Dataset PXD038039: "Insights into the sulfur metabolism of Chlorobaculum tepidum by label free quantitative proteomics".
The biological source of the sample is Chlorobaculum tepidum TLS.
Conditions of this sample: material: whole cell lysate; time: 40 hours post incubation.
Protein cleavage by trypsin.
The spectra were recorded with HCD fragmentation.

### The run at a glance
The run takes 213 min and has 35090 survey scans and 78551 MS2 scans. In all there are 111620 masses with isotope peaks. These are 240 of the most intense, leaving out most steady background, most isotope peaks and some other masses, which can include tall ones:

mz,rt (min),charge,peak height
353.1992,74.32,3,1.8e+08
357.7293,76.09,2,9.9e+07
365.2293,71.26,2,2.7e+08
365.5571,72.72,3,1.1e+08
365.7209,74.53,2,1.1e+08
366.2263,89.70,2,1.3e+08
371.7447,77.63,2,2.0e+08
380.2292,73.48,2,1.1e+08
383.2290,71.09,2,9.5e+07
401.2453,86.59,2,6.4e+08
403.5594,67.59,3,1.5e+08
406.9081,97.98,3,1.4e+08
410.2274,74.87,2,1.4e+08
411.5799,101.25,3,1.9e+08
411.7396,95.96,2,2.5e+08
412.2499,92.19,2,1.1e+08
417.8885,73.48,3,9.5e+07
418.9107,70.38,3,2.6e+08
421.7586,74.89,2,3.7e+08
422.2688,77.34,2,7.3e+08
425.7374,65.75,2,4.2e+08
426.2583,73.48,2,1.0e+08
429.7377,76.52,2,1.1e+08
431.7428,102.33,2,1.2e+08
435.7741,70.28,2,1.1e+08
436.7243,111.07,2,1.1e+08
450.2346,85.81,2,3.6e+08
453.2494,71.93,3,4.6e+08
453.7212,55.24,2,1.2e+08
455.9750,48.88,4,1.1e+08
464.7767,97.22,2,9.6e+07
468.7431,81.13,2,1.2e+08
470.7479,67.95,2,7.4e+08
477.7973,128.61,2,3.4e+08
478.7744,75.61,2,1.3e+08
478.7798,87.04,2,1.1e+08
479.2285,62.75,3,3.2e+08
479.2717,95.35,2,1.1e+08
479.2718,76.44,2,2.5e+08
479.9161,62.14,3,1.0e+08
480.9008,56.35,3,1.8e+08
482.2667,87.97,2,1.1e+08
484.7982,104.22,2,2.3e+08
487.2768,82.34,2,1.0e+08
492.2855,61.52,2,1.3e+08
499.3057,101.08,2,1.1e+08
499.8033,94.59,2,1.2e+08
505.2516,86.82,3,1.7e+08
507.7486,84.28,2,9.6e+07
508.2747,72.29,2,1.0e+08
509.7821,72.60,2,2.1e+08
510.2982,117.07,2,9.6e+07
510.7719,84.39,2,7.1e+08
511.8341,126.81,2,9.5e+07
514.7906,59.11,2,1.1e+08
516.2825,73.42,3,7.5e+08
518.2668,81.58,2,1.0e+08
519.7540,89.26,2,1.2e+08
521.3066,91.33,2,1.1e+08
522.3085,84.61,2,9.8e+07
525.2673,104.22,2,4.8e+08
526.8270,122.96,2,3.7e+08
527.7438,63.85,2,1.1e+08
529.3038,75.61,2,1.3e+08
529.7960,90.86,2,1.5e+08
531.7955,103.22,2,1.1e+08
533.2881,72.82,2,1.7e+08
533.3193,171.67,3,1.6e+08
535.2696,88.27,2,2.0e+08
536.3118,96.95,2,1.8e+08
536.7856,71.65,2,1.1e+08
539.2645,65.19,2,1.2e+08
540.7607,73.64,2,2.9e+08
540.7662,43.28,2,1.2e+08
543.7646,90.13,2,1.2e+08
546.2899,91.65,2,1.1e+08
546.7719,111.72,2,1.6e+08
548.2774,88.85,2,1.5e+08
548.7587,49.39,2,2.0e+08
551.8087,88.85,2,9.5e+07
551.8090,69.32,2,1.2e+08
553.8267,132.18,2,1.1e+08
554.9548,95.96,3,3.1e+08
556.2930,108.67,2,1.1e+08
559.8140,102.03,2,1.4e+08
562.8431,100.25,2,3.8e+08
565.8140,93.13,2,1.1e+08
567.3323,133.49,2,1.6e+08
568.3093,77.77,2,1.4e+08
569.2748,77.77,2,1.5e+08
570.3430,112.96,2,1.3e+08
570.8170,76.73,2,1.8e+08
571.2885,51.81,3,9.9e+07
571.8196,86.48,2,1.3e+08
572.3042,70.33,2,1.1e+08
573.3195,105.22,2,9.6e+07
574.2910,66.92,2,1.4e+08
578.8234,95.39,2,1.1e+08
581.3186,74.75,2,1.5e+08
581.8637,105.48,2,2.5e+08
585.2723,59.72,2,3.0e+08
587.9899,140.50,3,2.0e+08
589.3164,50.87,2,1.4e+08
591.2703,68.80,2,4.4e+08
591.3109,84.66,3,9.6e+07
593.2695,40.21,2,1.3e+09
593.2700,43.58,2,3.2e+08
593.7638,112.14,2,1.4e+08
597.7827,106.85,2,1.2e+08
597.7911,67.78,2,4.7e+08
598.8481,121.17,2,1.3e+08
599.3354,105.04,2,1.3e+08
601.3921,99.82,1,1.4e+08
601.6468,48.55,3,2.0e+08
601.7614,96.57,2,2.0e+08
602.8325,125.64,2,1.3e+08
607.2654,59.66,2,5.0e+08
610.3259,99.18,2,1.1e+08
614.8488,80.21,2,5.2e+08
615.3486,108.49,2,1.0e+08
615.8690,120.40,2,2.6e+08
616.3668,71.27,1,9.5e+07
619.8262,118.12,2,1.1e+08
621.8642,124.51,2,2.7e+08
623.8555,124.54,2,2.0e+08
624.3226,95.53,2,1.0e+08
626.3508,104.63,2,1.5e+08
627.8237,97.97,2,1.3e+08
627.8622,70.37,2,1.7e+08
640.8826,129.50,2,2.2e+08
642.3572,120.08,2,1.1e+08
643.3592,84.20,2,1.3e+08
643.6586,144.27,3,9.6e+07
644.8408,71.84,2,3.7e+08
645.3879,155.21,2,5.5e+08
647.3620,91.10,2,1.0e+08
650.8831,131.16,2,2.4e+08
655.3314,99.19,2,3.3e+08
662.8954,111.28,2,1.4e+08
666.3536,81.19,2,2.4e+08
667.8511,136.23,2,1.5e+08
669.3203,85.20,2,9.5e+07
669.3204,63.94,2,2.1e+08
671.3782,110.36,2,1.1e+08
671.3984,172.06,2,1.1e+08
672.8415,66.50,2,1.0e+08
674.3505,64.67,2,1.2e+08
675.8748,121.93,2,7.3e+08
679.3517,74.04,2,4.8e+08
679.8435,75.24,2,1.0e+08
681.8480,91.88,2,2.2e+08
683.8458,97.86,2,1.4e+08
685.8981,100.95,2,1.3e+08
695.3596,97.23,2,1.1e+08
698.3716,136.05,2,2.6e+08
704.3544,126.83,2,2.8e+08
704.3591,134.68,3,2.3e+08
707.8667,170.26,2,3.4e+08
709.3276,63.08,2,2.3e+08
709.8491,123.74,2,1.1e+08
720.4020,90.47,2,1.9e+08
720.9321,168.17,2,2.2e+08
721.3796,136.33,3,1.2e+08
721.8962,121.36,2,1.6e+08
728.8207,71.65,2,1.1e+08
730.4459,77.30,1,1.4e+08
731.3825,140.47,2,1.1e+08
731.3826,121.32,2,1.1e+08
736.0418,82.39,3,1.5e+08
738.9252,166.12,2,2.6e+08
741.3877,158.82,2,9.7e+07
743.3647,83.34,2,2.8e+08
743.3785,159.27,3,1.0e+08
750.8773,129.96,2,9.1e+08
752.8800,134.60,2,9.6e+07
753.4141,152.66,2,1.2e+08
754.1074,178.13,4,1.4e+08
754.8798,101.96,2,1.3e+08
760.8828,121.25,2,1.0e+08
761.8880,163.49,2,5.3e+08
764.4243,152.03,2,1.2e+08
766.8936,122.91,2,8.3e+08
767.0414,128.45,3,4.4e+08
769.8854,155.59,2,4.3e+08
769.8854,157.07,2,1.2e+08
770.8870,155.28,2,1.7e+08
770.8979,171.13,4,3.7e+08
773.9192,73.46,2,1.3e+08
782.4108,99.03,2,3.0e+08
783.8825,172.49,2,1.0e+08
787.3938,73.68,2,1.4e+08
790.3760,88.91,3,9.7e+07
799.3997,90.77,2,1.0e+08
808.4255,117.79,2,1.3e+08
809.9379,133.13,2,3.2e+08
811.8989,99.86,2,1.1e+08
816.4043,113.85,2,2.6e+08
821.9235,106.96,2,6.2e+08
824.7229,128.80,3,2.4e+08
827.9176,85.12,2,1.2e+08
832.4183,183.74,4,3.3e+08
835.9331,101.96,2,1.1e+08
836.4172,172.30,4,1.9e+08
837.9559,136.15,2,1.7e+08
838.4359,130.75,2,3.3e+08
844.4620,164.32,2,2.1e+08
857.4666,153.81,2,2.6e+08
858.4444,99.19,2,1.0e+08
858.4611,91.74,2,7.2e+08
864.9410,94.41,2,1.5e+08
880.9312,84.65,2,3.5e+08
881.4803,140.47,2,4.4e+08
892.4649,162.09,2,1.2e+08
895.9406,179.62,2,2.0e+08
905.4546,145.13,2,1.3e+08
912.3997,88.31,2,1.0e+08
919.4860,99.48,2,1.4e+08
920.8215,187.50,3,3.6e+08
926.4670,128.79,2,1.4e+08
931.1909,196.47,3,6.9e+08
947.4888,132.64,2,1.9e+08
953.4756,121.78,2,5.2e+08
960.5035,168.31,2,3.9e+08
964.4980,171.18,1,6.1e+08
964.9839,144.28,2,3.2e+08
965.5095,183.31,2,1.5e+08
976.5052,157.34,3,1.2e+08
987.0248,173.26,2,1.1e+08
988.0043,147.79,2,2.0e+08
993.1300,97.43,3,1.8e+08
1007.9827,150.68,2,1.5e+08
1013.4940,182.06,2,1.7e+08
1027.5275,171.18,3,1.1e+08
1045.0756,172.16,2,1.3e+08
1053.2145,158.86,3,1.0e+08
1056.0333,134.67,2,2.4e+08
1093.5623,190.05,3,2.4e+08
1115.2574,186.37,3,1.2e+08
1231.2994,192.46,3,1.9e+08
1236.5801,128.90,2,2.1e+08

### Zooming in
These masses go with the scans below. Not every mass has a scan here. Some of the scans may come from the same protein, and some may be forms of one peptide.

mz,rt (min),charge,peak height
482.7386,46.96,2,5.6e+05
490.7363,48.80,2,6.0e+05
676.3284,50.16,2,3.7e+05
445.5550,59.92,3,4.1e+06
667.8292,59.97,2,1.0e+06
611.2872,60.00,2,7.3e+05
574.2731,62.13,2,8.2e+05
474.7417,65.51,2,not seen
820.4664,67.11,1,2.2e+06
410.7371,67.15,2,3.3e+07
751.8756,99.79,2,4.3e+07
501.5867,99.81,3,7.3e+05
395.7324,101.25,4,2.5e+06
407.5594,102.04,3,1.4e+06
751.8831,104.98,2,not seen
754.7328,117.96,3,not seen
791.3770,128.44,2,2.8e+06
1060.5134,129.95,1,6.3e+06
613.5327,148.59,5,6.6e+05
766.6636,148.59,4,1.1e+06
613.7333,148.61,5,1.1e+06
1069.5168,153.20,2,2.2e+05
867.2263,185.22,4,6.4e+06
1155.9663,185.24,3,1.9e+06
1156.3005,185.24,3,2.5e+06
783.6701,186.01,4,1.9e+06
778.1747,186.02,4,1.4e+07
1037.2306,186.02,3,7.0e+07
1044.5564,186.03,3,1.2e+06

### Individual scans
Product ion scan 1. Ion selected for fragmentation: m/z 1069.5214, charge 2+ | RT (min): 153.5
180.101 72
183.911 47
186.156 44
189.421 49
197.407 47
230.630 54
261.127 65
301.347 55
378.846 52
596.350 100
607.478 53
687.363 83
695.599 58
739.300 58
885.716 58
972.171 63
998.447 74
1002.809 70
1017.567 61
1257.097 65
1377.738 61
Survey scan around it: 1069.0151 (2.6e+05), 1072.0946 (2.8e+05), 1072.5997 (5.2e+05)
Assignment: no confident match

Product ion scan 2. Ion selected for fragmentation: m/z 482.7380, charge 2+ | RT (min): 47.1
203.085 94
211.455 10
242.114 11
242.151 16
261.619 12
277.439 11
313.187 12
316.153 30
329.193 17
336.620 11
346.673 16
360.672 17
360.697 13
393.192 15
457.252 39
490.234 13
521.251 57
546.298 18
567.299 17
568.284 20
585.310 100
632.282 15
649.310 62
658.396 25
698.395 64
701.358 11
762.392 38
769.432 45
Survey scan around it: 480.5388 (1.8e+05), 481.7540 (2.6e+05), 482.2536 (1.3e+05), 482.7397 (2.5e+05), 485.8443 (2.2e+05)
Assignment: MAIQQAM[+15.9949]R (high, 99%)
Source protein: Small ribosomal subunit protein uS3 (rpsC, Q8KAH8)
Interpreted peaks:
- 203.085: b2
- 313.187: internal-AIQ
- 329.193: y3-CH4SO
- 393.192: y3
- 457.252: y4-CH4SO
- 521.251: y4
- 585.310: y5-CH4SO
- 632.282: y5-NH3
- 649.310: y5
- 698.395: y6-CH4SO
- 762.392: y6
- 769.432: y7-CH4SO

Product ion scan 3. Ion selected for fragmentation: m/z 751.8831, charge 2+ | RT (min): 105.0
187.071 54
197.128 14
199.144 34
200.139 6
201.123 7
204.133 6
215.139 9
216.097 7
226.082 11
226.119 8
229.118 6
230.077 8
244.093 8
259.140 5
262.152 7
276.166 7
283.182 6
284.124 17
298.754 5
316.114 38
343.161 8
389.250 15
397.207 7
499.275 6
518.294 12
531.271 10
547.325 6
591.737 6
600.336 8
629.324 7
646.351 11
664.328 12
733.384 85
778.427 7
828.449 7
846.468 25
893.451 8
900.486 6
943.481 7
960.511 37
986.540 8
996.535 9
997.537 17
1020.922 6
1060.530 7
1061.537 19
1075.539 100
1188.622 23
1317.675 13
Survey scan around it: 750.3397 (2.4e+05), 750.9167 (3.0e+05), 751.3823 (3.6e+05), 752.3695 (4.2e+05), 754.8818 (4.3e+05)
Assignment: GEEINNLSQELTR (fairly high, 90%)
Source protein: Small ribosomal subunit protein uS3 (rpsC, Q8KAH8)
Interpreted peaks:
- 187.071: b2
- 197.128: internal-LT-H2O
- 201.123: internal-LS
- 215.139: internal-LT
- 216.097: internal-SQ
- 259.140: y2-NH3
- 276.166: y2
- 316.114: b3
- 389.250: y3
- 518.294: y4
- 629.324: y5-NH3
- 646.351: y5
- 733.384: y6
- 828.449: y7-H2O
- 846.468: y7
- 943.481: y8-NH3
- 960.511: y8

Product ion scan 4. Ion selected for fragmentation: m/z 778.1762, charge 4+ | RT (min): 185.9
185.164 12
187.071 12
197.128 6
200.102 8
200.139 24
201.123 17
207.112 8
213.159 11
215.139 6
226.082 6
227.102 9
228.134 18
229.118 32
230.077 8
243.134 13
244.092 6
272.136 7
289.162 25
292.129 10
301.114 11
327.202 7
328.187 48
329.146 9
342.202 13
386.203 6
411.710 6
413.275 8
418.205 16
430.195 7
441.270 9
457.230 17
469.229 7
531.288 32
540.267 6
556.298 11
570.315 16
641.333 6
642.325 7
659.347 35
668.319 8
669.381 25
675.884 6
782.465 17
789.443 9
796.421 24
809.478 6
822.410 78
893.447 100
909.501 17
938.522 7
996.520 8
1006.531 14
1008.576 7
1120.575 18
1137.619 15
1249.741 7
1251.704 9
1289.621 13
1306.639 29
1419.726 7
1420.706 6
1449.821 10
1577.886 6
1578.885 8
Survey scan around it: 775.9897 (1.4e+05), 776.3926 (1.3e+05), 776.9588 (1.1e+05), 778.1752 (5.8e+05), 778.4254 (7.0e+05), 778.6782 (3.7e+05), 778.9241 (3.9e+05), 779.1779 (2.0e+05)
Assignment: IDVIEVIKPEIEAQLIGENIAYQLENR (high, 99%)
Source protein: Small ribosomal subunit protein uS3 (rpsC, Q8KAH8)
Interpreted peaks:
- 185.164: internal-VI-CO
- 187.071: internal-GE
- 200.102: internal-AQ
- 200.139: internal-NI-CO
- 201.123: a2
- 213.159: internal-VI
- 215.139: internal-IE-CO
- 226.082: internal-EN-H2O
- 227.102: internal-PE
- 228.134: internal-NI
- 229.118: b2
- 243.134: internal-IE
- 244.092: internal-EN
- 272.136: y2-NH3
- 289.162: y2
- 292.129: internal-YQ
- 301.114: internal-GEN
- 328.187: b3
- 329.146: internal-EAQ
- 342.202: internal-VIE
- 411.710: y6²⁺
- 413.275: a4
- 418.205: y3
- 441.270: b4
- 457.230: internal-DVIE
- 469.229: internal-PEIE
- 531.288: y4
- 540.267: internal-PEIEA
- 570.315: b5
- 641.333: y5-H2O
- 642.325: y5-NH3
- 659.347: y5
- 669.381: b6
- 782.465: b7
- 789.443: b14²⁺
- 822.410: y6
- 893.447: y7
- 1006.531: y8
- 1120.575: y9
- 1249.741: b11
- 1289.621: y11-NH3
- 1306.639: y11
- 1419.726: y12
- 1449.821: b13
- 1577.886: b14
- 1578.885: b14 iso1

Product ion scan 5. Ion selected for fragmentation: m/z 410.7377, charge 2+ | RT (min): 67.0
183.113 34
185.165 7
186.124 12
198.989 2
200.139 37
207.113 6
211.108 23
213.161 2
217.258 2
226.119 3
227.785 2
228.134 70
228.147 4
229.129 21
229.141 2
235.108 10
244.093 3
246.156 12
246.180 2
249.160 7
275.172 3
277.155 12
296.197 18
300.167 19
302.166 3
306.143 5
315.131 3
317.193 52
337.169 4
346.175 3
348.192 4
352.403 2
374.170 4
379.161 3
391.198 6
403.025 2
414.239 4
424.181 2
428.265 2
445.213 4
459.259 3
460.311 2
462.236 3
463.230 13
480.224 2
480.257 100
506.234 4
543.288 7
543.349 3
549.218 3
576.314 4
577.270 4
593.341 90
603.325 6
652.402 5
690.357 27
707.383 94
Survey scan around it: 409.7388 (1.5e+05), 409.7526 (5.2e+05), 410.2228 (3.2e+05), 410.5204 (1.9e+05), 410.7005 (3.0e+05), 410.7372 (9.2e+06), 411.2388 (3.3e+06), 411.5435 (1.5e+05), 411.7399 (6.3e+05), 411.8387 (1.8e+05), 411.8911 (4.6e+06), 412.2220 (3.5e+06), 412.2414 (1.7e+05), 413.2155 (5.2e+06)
Assignment: INIYAAR (high, 99%)
Source protein: Small ribosomal subunit protein uS3 (rpsC, Q8KAH8)
Interpreted peaks:
- 200.139: a2
- 207.113: internal-YA-CO
- 211.108: b2-NH3
- 228.134: b2
- 228.147: y2-H2O
- 229.129: y2-NH3
- 235.108: internal-YA
- 246.156: y2
- 249.160: internal-IY-CO
- 277.155: internal-IY
- 300.167: y3-NH3
- 306.143: internal-YAA
- 317.193: y3
- 348.192: internal-IYA
- 391.198: internal-NIY
- 462.236: internal-NIYA
- 463.230: y4-NH3
- 480.257: y4
- 576.314: y5-NH3
- 593.341: y5
- 690.357: y6-NH3
- 707.383: y6

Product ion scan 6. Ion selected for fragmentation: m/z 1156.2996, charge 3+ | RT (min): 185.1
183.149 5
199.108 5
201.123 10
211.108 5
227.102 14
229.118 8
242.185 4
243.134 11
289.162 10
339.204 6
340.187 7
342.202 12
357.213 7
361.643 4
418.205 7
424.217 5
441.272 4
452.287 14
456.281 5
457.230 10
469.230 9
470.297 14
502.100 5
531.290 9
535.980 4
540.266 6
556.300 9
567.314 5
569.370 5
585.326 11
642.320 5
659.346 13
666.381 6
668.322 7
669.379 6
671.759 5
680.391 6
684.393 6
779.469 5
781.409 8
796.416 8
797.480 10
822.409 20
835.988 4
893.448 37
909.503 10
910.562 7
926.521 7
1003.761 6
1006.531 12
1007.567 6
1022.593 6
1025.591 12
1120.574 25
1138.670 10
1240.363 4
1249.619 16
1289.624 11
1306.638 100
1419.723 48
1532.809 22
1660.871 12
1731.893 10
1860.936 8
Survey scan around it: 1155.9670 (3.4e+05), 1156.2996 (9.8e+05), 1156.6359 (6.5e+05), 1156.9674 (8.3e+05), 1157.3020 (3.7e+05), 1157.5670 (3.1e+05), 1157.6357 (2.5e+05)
Assignment: EVKIDVIEVIKPEIEAQLIGENIAYQLENR with an M+1 precursor (high, 99%)
Source protein: Small ribosomal subunit protein uS3 (rpsC, Q8KAH8)
Interpreted peaks:
- 199.108: internal-PE-CO
- 201.123: a2
- 211.108: b2-H2O
- 227.102: internal-PE
- 229.118: b2
- 242.185: internal-KI
- 243.134: internal-IE
- 289.162: y2
- 339.204: b3-H2O
- 340.187: b3-NH3
- 342.202: internal-VIE
- 357.213: b3
- 418.205: y3
- 441.272: internal-IDVI
- 452.287: b4-H2O
- 456.281: internal-VKID
- 457.230: internal-DVIE
- 469.230: internal-PEIE
- 470.297: b4
- 531.290: y4
- 540.266: internal-PEIEA
- 567.314: b5-H2O
- 585.326: b5
- 642.320: y5-NH3
- 659.346: y5
- 666.381: b6-H2O
- 668.322: internal-PEIEAQ
- 684.393: b6
- 779.469: b7-H2O
- 797.480: b7
- 822.409: y6
- 893.448: y7
- 926.521: b8
- 1006.531: y8
- 1007.567: b9-H2O
- 1025.591: b9
- 1120.574: y9
- 1138.670: b10
- 1249.619: y10
- 1289.624: y11-NH3
- 1306.638: y11
- 1419.723: y12
- 1532.809: y13
- 1660.871: y14
- 1731.893: y15
- 1860.936: y16

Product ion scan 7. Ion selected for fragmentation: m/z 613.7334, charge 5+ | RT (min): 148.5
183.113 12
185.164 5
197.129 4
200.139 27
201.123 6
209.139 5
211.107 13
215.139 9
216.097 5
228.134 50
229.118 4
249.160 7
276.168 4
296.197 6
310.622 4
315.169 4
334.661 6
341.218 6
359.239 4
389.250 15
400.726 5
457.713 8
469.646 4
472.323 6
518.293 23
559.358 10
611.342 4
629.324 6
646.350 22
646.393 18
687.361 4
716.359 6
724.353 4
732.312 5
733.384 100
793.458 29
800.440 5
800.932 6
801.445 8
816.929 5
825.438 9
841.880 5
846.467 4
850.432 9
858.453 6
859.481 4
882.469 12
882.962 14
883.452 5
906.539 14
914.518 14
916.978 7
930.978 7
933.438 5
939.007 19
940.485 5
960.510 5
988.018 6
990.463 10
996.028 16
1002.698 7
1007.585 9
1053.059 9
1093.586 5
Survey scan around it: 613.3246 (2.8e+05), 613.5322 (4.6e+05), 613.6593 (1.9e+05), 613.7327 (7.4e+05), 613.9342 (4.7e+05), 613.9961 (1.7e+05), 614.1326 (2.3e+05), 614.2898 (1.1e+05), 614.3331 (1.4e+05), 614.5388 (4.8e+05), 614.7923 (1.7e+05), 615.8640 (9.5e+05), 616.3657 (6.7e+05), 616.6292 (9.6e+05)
Assignment: INIYAARPGAIVGHKGEEINNLSQELTR with an M+1 precursor (fairly high, 85%)
Source protein: Small ribosomal subunit protein uS3 (rpsC, Q8KAH8)
Interpreted peaks:
- 183.113: internal-LS-H2O
- 197.129: internal-LT-H2O
- 200.139: a2
- 201.123: internal-LS
- 211.107: b2-NH3
- 215.139: internal-LT
- 216.097: internal-SQ
- 228.134: b2
- 276.168: y2
- 315.169: y5-NH3²⁺
- 341.218: b3
- 389.250: y3
- 518.293: y4
- 629.324: b6-NH3
- 646.350: b6
- 716.359: y6-NH3
- 733.384: y6
- 801.445: b16-NH3²⁺
- 846.467: y7
- 939.007: b18²⁺
- 960.510: y8

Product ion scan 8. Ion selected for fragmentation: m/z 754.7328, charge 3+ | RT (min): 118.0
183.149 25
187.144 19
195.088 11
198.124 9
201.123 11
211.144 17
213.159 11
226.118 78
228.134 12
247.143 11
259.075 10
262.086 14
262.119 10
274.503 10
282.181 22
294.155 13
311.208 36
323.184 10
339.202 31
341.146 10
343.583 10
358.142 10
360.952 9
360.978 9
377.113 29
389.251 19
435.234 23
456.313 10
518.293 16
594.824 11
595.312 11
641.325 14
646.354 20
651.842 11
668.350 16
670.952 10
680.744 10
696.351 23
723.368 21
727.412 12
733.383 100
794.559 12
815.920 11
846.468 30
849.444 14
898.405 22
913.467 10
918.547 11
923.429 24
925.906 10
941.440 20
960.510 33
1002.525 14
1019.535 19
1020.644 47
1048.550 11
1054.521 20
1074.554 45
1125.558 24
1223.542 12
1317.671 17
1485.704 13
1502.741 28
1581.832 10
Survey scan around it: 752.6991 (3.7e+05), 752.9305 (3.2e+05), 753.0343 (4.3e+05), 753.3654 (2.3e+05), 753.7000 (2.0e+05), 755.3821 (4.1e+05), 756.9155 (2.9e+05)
Relative to scan 3, the neutral mass is about 759.42 Da heavier. The peaks in common include that scan's y3, y4, y5, y6, y7 and y8.
Assignment: PGAIVGHKGEEINNLSQELTR (high, 99%)
Source protein: Small ribosomal subunit protein uS3 (rpsC, Q8KAH8)
Interpreted peaks:
- 198.124: a3
- 226.118: b3
- 294.155: internal-VGH
- 311.208: a4
- 323.184: internal-GHK
- 339.202: b4
- 389.251: y3
- 518.293: y4
- 594.824: b12²⁺
- 646.354: y5
- 651.842: b13²⁺
- 723.368: y12²⁺
- 733.383: y6
- 815.920: y14²⁺
- 846.468: y7
- 960.510: y8
- 1074.554: y9
- 1485.704: y13-NH3
- 1502.741: y13

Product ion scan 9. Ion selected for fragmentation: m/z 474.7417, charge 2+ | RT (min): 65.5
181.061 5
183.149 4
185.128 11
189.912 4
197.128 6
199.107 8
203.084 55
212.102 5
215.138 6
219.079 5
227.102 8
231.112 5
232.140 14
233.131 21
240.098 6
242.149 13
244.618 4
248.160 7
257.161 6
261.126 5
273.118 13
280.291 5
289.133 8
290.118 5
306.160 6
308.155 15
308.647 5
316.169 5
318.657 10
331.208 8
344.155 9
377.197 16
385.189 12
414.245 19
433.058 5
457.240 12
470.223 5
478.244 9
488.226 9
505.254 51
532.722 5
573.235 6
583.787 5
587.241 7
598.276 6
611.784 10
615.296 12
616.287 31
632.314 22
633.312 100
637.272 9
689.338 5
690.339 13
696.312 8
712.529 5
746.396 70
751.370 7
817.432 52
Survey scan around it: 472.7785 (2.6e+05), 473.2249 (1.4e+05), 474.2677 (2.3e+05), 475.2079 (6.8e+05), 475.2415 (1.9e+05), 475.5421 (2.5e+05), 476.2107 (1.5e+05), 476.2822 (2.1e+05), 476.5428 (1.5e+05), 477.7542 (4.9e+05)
Compared with scan 2, the neutral mass is about 15.99 Da lighter. Shared peaks include that scan's b2. Moved by the same mass: scan 2's y3 to 377.197, y4 to 505.254, y5 to 633.312, y6 to 746.396.
Assignment: MAIQQAMR (high, 99%)
Source protein: Small ribosomal subunit protein uS3 (rpsC, Q8KAH8)
Interpreted peaks:
- 185.128: internal-AI
- 203.084: b2
- 242.149: internal-IQ
- 244.618: y4-NH3²⁺
- 289.133: y2-NH3
- 306.160: y2
- 308.647: y5-NH3²⁺
- 316.169: b3
- 377.197: y3
- 488.226: y4-NH3
- 505.254: y4
- 616.287: y5-NH3
- 633.312: y5
- 746.396: y6
- 817.432: y7

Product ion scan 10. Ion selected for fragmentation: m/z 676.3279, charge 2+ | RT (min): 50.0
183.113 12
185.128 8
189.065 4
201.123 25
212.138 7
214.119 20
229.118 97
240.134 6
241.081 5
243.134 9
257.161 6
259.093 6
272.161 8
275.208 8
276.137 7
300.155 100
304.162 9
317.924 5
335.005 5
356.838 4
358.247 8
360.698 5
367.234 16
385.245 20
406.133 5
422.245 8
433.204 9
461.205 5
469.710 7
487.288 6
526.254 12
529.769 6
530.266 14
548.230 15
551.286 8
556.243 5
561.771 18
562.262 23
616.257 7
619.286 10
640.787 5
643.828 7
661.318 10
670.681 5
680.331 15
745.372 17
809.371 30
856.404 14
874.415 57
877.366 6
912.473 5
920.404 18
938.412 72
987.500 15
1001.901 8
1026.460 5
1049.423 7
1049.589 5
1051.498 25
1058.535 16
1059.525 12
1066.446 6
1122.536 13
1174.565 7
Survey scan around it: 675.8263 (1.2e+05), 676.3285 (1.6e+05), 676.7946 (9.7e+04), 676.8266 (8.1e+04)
Assignment: LDAIEEEEM[+15.9949]KK with an M+1 precursor (high, 99%)
Source protein: Small ribosomal subunit protein uS3 (rpsC, Q8KAH8)
Interpreted peaks:
- 185.128: internal-AI
- 201.123: a2
- 229.118: b2
- 241.081: internal-EE-H2O
- 243.134: internal-IE
- 259.093: internal-EE
- 272.161: a3
- 275.208: y2
- 276.137: internal-M[+15.9949]K
- 300.155: b3
- 358.247: y3-CH4SO
- 422.245: y3
- 469.710: y7²⁺
- 487.288: y4-CH4SO
- 526.254: y8²⁺
- 529.769: y9-CH4SO²⁺
- 530.266: y9-CH4SO²⁺ iso1
- 551.286: y4
- 561.771: y9²⁺
- 619.286: y10²⁺
- 643.828: p-CH4SO²⁺
- 680.331: y5
- 745.372: y6-CH4SO
- 809.371: y6
- 874.415: y7-CH4SO
- 920.404: y7-H2O
- 938.412: y7
- 987.500: y8-CH4SO
- 1051.498: y8
- 1058.535: y9-CH4SO
- 1122.536: y9

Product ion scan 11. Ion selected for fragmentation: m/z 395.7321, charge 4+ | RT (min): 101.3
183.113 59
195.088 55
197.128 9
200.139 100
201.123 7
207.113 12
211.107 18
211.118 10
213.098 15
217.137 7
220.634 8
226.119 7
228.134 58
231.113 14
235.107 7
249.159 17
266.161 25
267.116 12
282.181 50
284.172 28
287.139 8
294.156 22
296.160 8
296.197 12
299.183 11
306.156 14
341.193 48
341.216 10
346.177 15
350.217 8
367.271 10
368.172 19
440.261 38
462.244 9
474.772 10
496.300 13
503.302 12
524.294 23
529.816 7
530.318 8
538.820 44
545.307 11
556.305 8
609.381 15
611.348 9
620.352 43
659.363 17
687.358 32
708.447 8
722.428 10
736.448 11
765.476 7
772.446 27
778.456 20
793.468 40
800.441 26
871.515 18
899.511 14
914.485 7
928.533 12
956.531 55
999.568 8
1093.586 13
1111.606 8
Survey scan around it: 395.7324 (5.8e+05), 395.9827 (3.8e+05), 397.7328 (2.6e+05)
Assignment: INIYAARPGAIVGHK (high, 99%)
Source protein: Small ribosomal subunit protein uS3 (rpsC, Q8KAH8)
Interpreted peaks:
- 200.139: a2
- 211.107: b2-NH3
- 220.634: y4²⁺
- 226.119: internal-PGA
- 228.134: b2
- 266.161: y2-H2O
- 284.172: y2
- 294.156: internal-VGH
- 299.183: internal-AAR
- 341.193: y3
- 341.216: b3
- 440.261: y4
- 462.244: internal-YAAR
- 503.302: y10²⁺
- 538.820: y11²⁺
- 778.456: y8
- 871.515: a8
- 899.511: b8
- 928.533: a9
- 956.531: b9

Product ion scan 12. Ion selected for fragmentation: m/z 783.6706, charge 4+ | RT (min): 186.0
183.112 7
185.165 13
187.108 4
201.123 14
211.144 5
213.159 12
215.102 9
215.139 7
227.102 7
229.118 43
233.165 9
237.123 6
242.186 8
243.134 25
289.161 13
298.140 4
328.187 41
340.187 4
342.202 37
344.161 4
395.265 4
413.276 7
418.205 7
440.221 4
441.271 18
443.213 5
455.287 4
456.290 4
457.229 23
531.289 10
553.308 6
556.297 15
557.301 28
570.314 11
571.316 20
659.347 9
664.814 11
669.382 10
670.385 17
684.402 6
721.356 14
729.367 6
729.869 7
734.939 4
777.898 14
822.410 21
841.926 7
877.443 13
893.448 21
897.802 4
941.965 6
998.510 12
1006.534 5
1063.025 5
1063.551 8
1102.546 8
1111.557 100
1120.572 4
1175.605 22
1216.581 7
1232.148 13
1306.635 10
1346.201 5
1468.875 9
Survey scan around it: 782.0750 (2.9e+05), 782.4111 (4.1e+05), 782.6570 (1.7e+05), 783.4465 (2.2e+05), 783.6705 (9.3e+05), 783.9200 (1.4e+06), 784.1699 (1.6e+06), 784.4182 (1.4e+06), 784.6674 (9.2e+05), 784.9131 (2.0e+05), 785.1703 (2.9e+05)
Compared with scan 4, this peptide measures about 21.98 Da heavier. Shared peaks include scan 4's y2, y3, y4, y5, y6, y7, y8 and y9.
Assignment: IDVIEVIKPEIEAQLIGENIAYQLENR with a sodium ion in place of a proton (+21.982 Da) (unlocalised) (fairly high, 90%)
Source protein: Small ribosomal subunit protein uS3 (rpsC, Q8KAH8)
Interpreted peaks:
- 185.165: internal-VI-CO
- 187.108: internal-DV-CO
- 201.123: a2
- 213.159: internal-VI
- 215.102: internal-DV
- 215.139: internal-IE-CO
- 227.102: internal-PE
- 229.118: b2
- 242.186: internal-IK
- 243.134: internal-IE
- 289.161: y2
- 328.187: b3
- 340.187: internal-PEI
- 342.202: internal-VIE
- 413.276: a4
- 418.205: y3
- 441.271: b4
- 443.213: internal-EIEA
- 455.287: internal-IEVI
- 457.229: internal-DVIE
- 531.289: y4
- 570.314: b5
- 659.347: y5
- 664.814: y11²⁺
- 669.382: b6
- 721.356: y12²⁺
- 777.898: y13²⁺
- 822.410: y6
- 841.926: y14²⁺
- 877.443: y15²⁺
- 893.448: y7
- 897.802: y23³⁺
- 941.965: y16²⁺
- 998.510: y17²⁺
- 1006.534: y8
- 1063.025: y18²⁺
- 1111.557: y19²⁺
- 1120.572: y9
- 1175.605: y20²⁺
- 1232.148: y21²⁺
- 1346.201: y23²⁺

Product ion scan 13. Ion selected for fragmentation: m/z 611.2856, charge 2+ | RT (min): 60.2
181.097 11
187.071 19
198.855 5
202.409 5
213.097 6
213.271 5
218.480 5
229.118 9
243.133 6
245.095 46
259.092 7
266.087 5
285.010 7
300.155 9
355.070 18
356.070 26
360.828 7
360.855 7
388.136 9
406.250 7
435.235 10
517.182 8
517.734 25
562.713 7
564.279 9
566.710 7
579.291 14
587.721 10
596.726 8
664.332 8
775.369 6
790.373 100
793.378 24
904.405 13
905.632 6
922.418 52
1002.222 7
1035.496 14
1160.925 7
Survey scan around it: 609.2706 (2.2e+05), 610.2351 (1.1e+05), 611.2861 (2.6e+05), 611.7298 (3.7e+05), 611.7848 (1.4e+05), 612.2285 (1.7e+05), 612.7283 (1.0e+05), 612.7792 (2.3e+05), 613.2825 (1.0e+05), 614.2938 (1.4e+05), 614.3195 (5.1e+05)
Assignment: DAIEEEEMKK (high, 99%)
Source protein: Small ribosomal subunit protein uS3 (rpsC, Q8KAH8)
Interpreted peaks:
- 187.071: b2
- 300.155: b3
- 388.136: internal-EEE
- 406.250: y3
- 664.332: y5
- 775.369: y6-H2O
- 793.378: y6
- 904.405: y7-H2O
- 922.418: y7
- 1035.496: y8

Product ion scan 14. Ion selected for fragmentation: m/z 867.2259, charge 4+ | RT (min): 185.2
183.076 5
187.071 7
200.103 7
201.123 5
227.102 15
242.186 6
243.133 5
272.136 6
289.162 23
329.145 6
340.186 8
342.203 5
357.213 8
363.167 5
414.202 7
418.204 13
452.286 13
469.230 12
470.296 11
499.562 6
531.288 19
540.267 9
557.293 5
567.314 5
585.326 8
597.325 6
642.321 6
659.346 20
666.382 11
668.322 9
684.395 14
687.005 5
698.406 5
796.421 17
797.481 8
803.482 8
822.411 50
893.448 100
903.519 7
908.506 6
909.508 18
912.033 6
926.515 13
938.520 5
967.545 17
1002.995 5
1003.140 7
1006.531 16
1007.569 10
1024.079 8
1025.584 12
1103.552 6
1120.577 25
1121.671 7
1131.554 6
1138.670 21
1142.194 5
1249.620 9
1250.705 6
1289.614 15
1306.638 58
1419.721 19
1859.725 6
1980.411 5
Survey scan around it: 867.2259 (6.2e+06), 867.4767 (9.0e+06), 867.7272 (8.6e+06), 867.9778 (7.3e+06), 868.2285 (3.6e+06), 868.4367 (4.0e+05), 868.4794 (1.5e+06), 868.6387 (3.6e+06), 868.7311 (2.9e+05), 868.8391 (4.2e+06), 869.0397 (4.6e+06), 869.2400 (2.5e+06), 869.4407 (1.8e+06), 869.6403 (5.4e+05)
Compared with scan 4, the neutral mass is about 356.20 Da heavier. Shared peaks include that scan's y4, y5, y6, y7, y8, y9, y11 and y12. Moved by the same mass: scan 4's b2 to 585.326 (b5 here), b3 to 684.395 (b6 here), b4 to 797.481 (b7 here), b5 to 926.515 (b8 here), b6 to 1025.584 (b9 here).
Assignment: EVKIDVIEVIKPEIEAQLIGENIAYQLENR (high, 99%)
Source protein: Small ribosomal subunit protein uS3 (rpsC, Q8KAH8)
Interpreted peaks:
- 187.071: internal-GE
- 200.103: internal-AQ
- 201.123: a2
- 227.102: internal-PE
- 242.186: internal-KI
- 243.133: internal-IE
- 272.136: y2-NH3
- 289.162: y2
- 329.145: internal-EAQ
- 340.186: b3-NH3
- 342.203: internal-VIE
- 357.213: b3
- 363.167: internal-AYQ
- 414.202: internal-IGEN
- 418.204: y3
- 452.286: b4-H2O
- 469.230: internal-PEIE
- 470.296: b4
- 531.288: y4
- 540.267: internal-PEIEA
- 567.314: b5-H2O
- 585.326: b5
- 642.321: y5-NH3
- 659.346: y5
- 666.382: b6-H2O
- 668.322: internal-PEIEAQ
- 684.395: b6
- 797.481: b7
- 803.482: b14²⁺
- 822.411: y6
- 893.448: y7
- 903.519: b16²⁺
- 908.506: b8-H2O
- 926.515: b8
- 967.545: b17²⁺
- 1006.531: y8
- 1007.569: b9-H2O
- 1024.079: b18²⁺
- 1025.584: b9
- 1103.552: y9-NH3
- 1120.577: y9
- 1138.670: b10
- 1249.620: y10
- 1289.614: y11-NH3
- 1306.638: y11
- 1419.721: y12

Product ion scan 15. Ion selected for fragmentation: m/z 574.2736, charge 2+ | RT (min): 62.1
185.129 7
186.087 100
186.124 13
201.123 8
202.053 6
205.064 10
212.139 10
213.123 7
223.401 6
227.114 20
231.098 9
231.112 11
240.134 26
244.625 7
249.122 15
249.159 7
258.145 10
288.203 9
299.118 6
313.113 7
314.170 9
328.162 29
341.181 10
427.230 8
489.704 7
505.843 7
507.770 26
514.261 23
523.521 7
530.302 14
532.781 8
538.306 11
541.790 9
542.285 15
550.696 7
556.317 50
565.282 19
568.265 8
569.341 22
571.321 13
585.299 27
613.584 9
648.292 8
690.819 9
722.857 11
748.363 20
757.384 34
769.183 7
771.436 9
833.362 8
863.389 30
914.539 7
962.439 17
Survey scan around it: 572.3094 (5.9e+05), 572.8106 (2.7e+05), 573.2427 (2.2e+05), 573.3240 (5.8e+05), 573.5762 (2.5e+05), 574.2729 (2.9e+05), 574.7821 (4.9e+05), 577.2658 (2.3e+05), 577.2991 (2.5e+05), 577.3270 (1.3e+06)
Assignment: ANVDYASVTAH (high, 99%)
Source protein: Small ribosomal subunit protein uS3 (rpsC, Q8KAH8)
Interpreted peaks:
- 186.087: b2
- 227.114: y2
- 240.134: internal-ASV-H2O
- 258.145: internal-ASV
- 328.162: y3
- 427.230: y4
- 514.261: y5
- 585.299: y6
- 748.363: y7
- 863.389: y8

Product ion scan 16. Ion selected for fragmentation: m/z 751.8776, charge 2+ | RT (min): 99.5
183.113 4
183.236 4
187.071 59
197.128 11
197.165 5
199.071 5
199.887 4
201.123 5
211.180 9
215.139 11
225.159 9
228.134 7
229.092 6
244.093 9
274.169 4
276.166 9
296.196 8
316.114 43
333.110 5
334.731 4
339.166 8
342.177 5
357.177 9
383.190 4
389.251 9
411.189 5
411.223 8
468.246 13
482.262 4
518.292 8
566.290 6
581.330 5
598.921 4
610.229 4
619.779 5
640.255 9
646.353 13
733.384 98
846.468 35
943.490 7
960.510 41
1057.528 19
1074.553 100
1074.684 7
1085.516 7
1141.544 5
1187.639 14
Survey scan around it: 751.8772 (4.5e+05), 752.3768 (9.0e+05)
The same precursor as scan 3, but 5 min earlier. Shared peaks include that scan's b3, y2, y3, y4, y5, y6, y7 and y8.
Assignment: GEEINNLSQELTR (high, 99%)
Source protein: Small ribosomal subunit protein uS3 (rpsC, Q8KAH8)
Interpreted peaks:
- 183.113: internal-LS-H2O
- 187.071: b2
- 197.128: internal-LT-H2O
- 201.123: internal-LS
- 215.139: internal-LT
- 228.134: internal-IN
- 229.092: internal-NN
- 276.166: y2
- 316.114: b3
- 339.166: internal-EIN-H2O
- 342.177: internal-INN
- 357.177: internal-EIN
- 389.251: y3
- 411.189: b4-H2O
- 518.292: y4
- 640.255: b6-NH3
- 646.353: y5
- 733.384: y6
- 846.468: y7
- 943.490: y8-NH3
- 960.510: y8
- 1057.528: y9-NH3
- 1074.553: y9
- 1187.639: y10

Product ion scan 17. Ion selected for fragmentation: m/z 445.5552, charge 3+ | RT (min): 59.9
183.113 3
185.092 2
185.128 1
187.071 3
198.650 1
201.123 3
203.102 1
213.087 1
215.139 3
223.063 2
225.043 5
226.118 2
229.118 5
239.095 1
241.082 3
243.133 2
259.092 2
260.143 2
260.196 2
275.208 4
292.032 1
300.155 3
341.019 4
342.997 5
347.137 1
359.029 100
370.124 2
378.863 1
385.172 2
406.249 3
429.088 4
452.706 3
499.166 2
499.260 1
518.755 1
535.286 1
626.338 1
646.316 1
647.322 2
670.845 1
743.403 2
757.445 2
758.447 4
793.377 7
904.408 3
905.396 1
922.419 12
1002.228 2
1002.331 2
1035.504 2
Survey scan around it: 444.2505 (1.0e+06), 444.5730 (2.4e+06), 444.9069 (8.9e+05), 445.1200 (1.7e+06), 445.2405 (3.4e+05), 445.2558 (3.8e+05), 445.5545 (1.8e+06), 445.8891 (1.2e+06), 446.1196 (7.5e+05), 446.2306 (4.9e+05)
Compared with scan 13, the neutral mass is about 113.09 Da heavier. Recurring here: that scan's y3, y6, y7 and y8. Shifted by that mass: that scan's b2 to 300.155 (b3 here).
Assignment: LDAIEEEEMKK (high, 99%)
Source protein: Small ribosomal subunit protein uS3 (rpsC, Q8KAH8)
Interpreted peaks:
- 201.123: a2
- 229.118: b2
- 275.208: y2
- 300.155: b3
- 406.249: y3
- 452.706: y7-H2O²⁺
- 535.286: y4
- 646.316: y5-H2O
- 793.377: y6
- 904.408: y7-H2O
- 905.396: y7-NH3
- 922.419: y7
- 1035.504: y8

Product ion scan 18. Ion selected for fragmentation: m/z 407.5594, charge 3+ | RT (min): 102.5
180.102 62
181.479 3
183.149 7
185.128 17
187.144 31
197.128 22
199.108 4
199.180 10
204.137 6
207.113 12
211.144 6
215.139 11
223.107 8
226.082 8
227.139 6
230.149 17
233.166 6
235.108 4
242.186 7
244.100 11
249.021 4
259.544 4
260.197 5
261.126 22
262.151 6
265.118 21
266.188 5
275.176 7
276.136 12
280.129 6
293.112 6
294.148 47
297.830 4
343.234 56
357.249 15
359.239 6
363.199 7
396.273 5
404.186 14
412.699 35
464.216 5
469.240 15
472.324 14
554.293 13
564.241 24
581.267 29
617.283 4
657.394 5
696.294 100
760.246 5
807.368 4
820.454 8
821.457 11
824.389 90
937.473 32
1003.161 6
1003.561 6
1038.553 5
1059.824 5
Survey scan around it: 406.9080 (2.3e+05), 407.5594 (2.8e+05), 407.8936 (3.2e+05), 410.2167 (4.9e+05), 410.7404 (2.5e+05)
Assignment: LGIIKDW[+31.9898]TSR (fairly high, 90%)
Source protein: Small ribosomal subunit protein uS3 (rpsC, Q8KAH8)
Interpreted peaks:
- 242.186: internal-IK
- 262.151: y2
- 266.188: b3-H2O
- 363.199: y3
- 404.186: y6-NH3²⁺
- 412.699: y6²⁺
- 469.240: y7²⁺
- 554.293: y9²⁺
- 564.241: y4-NH3
- 581.267: y4
- 696.294: y5
- 807.368: y6-NH3
- 824.389: y6
- 937.473: y7

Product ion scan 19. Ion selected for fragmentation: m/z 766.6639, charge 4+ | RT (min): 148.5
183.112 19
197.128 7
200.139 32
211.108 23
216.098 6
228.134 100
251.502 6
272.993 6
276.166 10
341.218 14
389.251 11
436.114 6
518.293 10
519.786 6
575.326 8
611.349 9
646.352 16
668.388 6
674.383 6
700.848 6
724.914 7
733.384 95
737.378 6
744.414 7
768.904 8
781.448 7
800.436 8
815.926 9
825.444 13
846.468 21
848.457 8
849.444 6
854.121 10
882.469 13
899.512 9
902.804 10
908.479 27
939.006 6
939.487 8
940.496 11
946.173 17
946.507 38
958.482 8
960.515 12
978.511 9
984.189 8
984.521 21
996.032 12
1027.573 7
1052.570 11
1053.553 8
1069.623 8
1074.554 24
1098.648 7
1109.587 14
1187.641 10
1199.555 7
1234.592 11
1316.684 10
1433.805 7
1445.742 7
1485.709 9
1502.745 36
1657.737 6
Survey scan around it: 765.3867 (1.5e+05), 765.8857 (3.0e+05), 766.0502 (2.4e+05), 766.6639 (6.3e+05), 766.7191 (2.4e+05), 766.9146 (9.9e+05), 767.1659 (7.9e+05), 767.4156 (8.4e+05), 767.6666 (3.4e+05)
Compared with scan 8, the neutral mass is about 801.45 Da heavier. Recurring here: scan 8's y3, y4, y6, y7, y8, y9, y13 and y14²⁺. Moved by the same mass, divided by the ion's charge: scan 8's b3 to 1027.573 (b10 here), b13²⁺ to 1052.570 (b20²⁺ here).
Assignment: INIYAARPGAIVGHKGEEINNLSQELTR (high, 99%)
Source protein: Small ribosomal subunit protein uS3 (rpsC, Q8KAH8)
Interpreted peaks:
- 200.139: a2
- 211.108: b2-NH3
- 216.098: internal-SQ
- 228.134: b2
- 276.166: y2
- 341.218: b3
- 389.251: y3
- 518.293: y4
- 575.326: b5
- 646.352: b6
- 733.384: y6
- 781.448: b15²⁺
- 815.926: y14²⁺
- 846.468: y7
- 854.121: y24³⁺
- 899.512: b8
- 908.479: y25³⁺
- 939.006: b18²⁺
- 946.173: y26³⁺
- 946.507: y26³⁺ iso1
- 960.515: y8
- 984.189: y27³⁺
- 984.521: y27³⁺ iso1
- 1027.573: b10
- 1052.570: b20²⁺
- 1074.554: y9
- 1109.587: b21²⁺
- 1187.641: y10
- 1316.684: y11
- 1433.805: b14
- 1485.709: y13-NH3
- 1502.745: y13

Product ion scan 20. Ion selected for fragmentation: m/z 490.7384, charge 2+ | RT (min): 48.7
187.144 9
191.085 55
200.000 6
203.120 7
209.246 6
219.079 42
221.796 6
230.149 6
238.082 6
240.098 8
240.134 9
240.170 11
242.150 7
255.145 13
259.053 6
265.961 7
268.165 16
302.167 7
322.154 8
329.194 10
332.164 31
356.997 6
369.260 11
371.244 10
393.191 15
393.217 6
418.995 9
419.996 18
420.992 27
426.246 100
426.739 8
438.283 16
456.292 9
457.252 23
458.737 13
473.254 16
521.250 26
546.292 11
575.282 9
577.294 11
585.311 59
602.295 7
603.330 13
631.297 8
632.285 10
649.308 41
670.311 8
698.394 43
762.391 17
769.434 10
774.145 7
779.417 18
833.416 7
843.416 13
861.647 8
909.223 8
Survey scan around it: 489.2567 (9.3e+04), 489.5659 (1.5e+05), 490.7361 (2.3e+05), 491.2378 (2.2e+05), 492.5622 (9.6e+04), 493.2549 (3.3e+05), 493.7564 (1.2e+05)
Relative to scan 2, this peptide measures about 16.00 Da heavier. The peaks in common include scan 2's y3, y4, y5 and y6. Moved by the same mass: scan 2's b2 to 219.079.
Assignment: M[+15.9949]AIQQAM[+15.9949]R (high, 99%)
Source protein: Small ribosomal subunit protein uS3 (rpsC, Q8KAH8)
Interpreted peaks:
- 191.085: a2
- 219.079: b2
- 268.165: b3-CH4SO
- 322.154: y2
- 329.194: y3-CH4SO
- 332.164: b3
- 393.191: y3
- 457.252: y4-CH4SO
- 458.737: p-CH4SO²⁺
- 521.250: y4
- 585.311: y5-CH4SO
- 632.285: y5-NH3
- 649.308: y5
- 698.394: y6-CH4SO
- 762.391: y6
- 769.434: y7-CH4SO

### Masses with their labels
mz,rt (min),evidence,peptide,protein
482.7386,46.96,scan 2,MAIQQAM[+15.9949]R,rpsC
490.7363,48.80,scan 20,M[+15.9949]AIQQAM[+15.9949]R,rpsC
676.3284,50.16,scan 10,LDAIEEEEM[+15.9949]KK with an M+1 precursor,rpsC
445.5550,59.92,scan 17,LDAIEEEEMKK,rpsC
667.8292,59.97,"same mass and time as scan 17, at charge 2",LDAIEEEEMKK,rpsC
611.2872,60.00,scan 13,DAIEEEEMKK,rpsC
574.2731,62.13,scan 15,ANVDYASVTAH,rpsC
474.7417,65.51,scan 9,MAIQQAMR,rpsC
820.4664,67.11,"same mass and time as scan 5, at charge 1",INIYAAR,rpsC
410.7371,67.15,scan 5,INIYAAR,rpsC
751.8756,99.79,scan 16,GEEINNLSQELTR,rpsC
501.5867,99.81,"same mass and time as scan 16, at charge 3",GEEINNLSQELTR,rpsC
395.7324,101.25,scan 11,INIYAARPGAIVGHK,rpsC
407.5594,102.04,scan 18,LGIIKDW[+31.9898]TSR,rpsC
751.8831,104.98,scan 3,GEEINNLSQELTR,rpsC
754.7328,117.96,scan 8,PGAIVGHKGEEINNLSQELTR,rpsC
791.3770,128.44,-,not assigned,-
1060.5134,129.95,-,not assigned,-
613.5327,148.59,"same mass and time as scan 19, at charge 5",INIYAARPGAIVGHKGEEINNLSQELTR,rpsC
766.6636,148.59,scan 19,INIYAARPGAIVGHKGEEINNLSQELTR,rpsC
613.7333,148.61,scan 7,INIYAARPGAIVGHKGEEINNLSQELTR with an M+1 precursor,rpsC
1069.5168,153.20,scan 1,not assigned,-
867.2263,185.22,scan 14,EVKIDVIEVIKPEIEAQLIGENIAYQLENR,rpsC
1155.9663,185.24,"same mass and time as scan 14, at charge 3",EVKIDVIEVIKPEIEAQLIGENIAYQLENR,rpsC
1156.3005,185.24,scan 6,EVKIDVIEVIKPEIEAQLIGENIAYQLENR with an M+1 precursor,rpsC
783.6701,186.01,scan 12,"IDVIEVIKPEIEAQLIGENIAYQLENR and a sodium ion in place of a proton (+21.982 Da), position not fixed by the fragments",rpsC
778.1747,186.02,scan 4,IDVIEVIKPEIEAQLIGENIAYQLENR,rpsC
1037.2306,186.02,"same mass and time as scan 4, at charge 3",IDVIEVIKPEIEAQLIGENIAYQLENR,rpsC
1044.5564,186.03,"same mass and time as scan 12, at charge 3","IDVIEVIKPEIEAQLIGENIAYQLENR, carrying a sodium ion in place of a proton (+21.982 Da) at an undetermined site",rpsC

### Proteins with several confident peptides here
- Scans 2, 3, 4, 5, 6, 7, 8, 9, 10, 11, 12, 13, 14, 15, 16, 17, 18, 19 and 20: 12 peptides of Small ribosomal subunit protein uS3 (rpsC, Q8KAH8). These scans cover residues 12-21, 68-95, 100-129, 138-145, 182-192 and 214-224 of its 253 residues.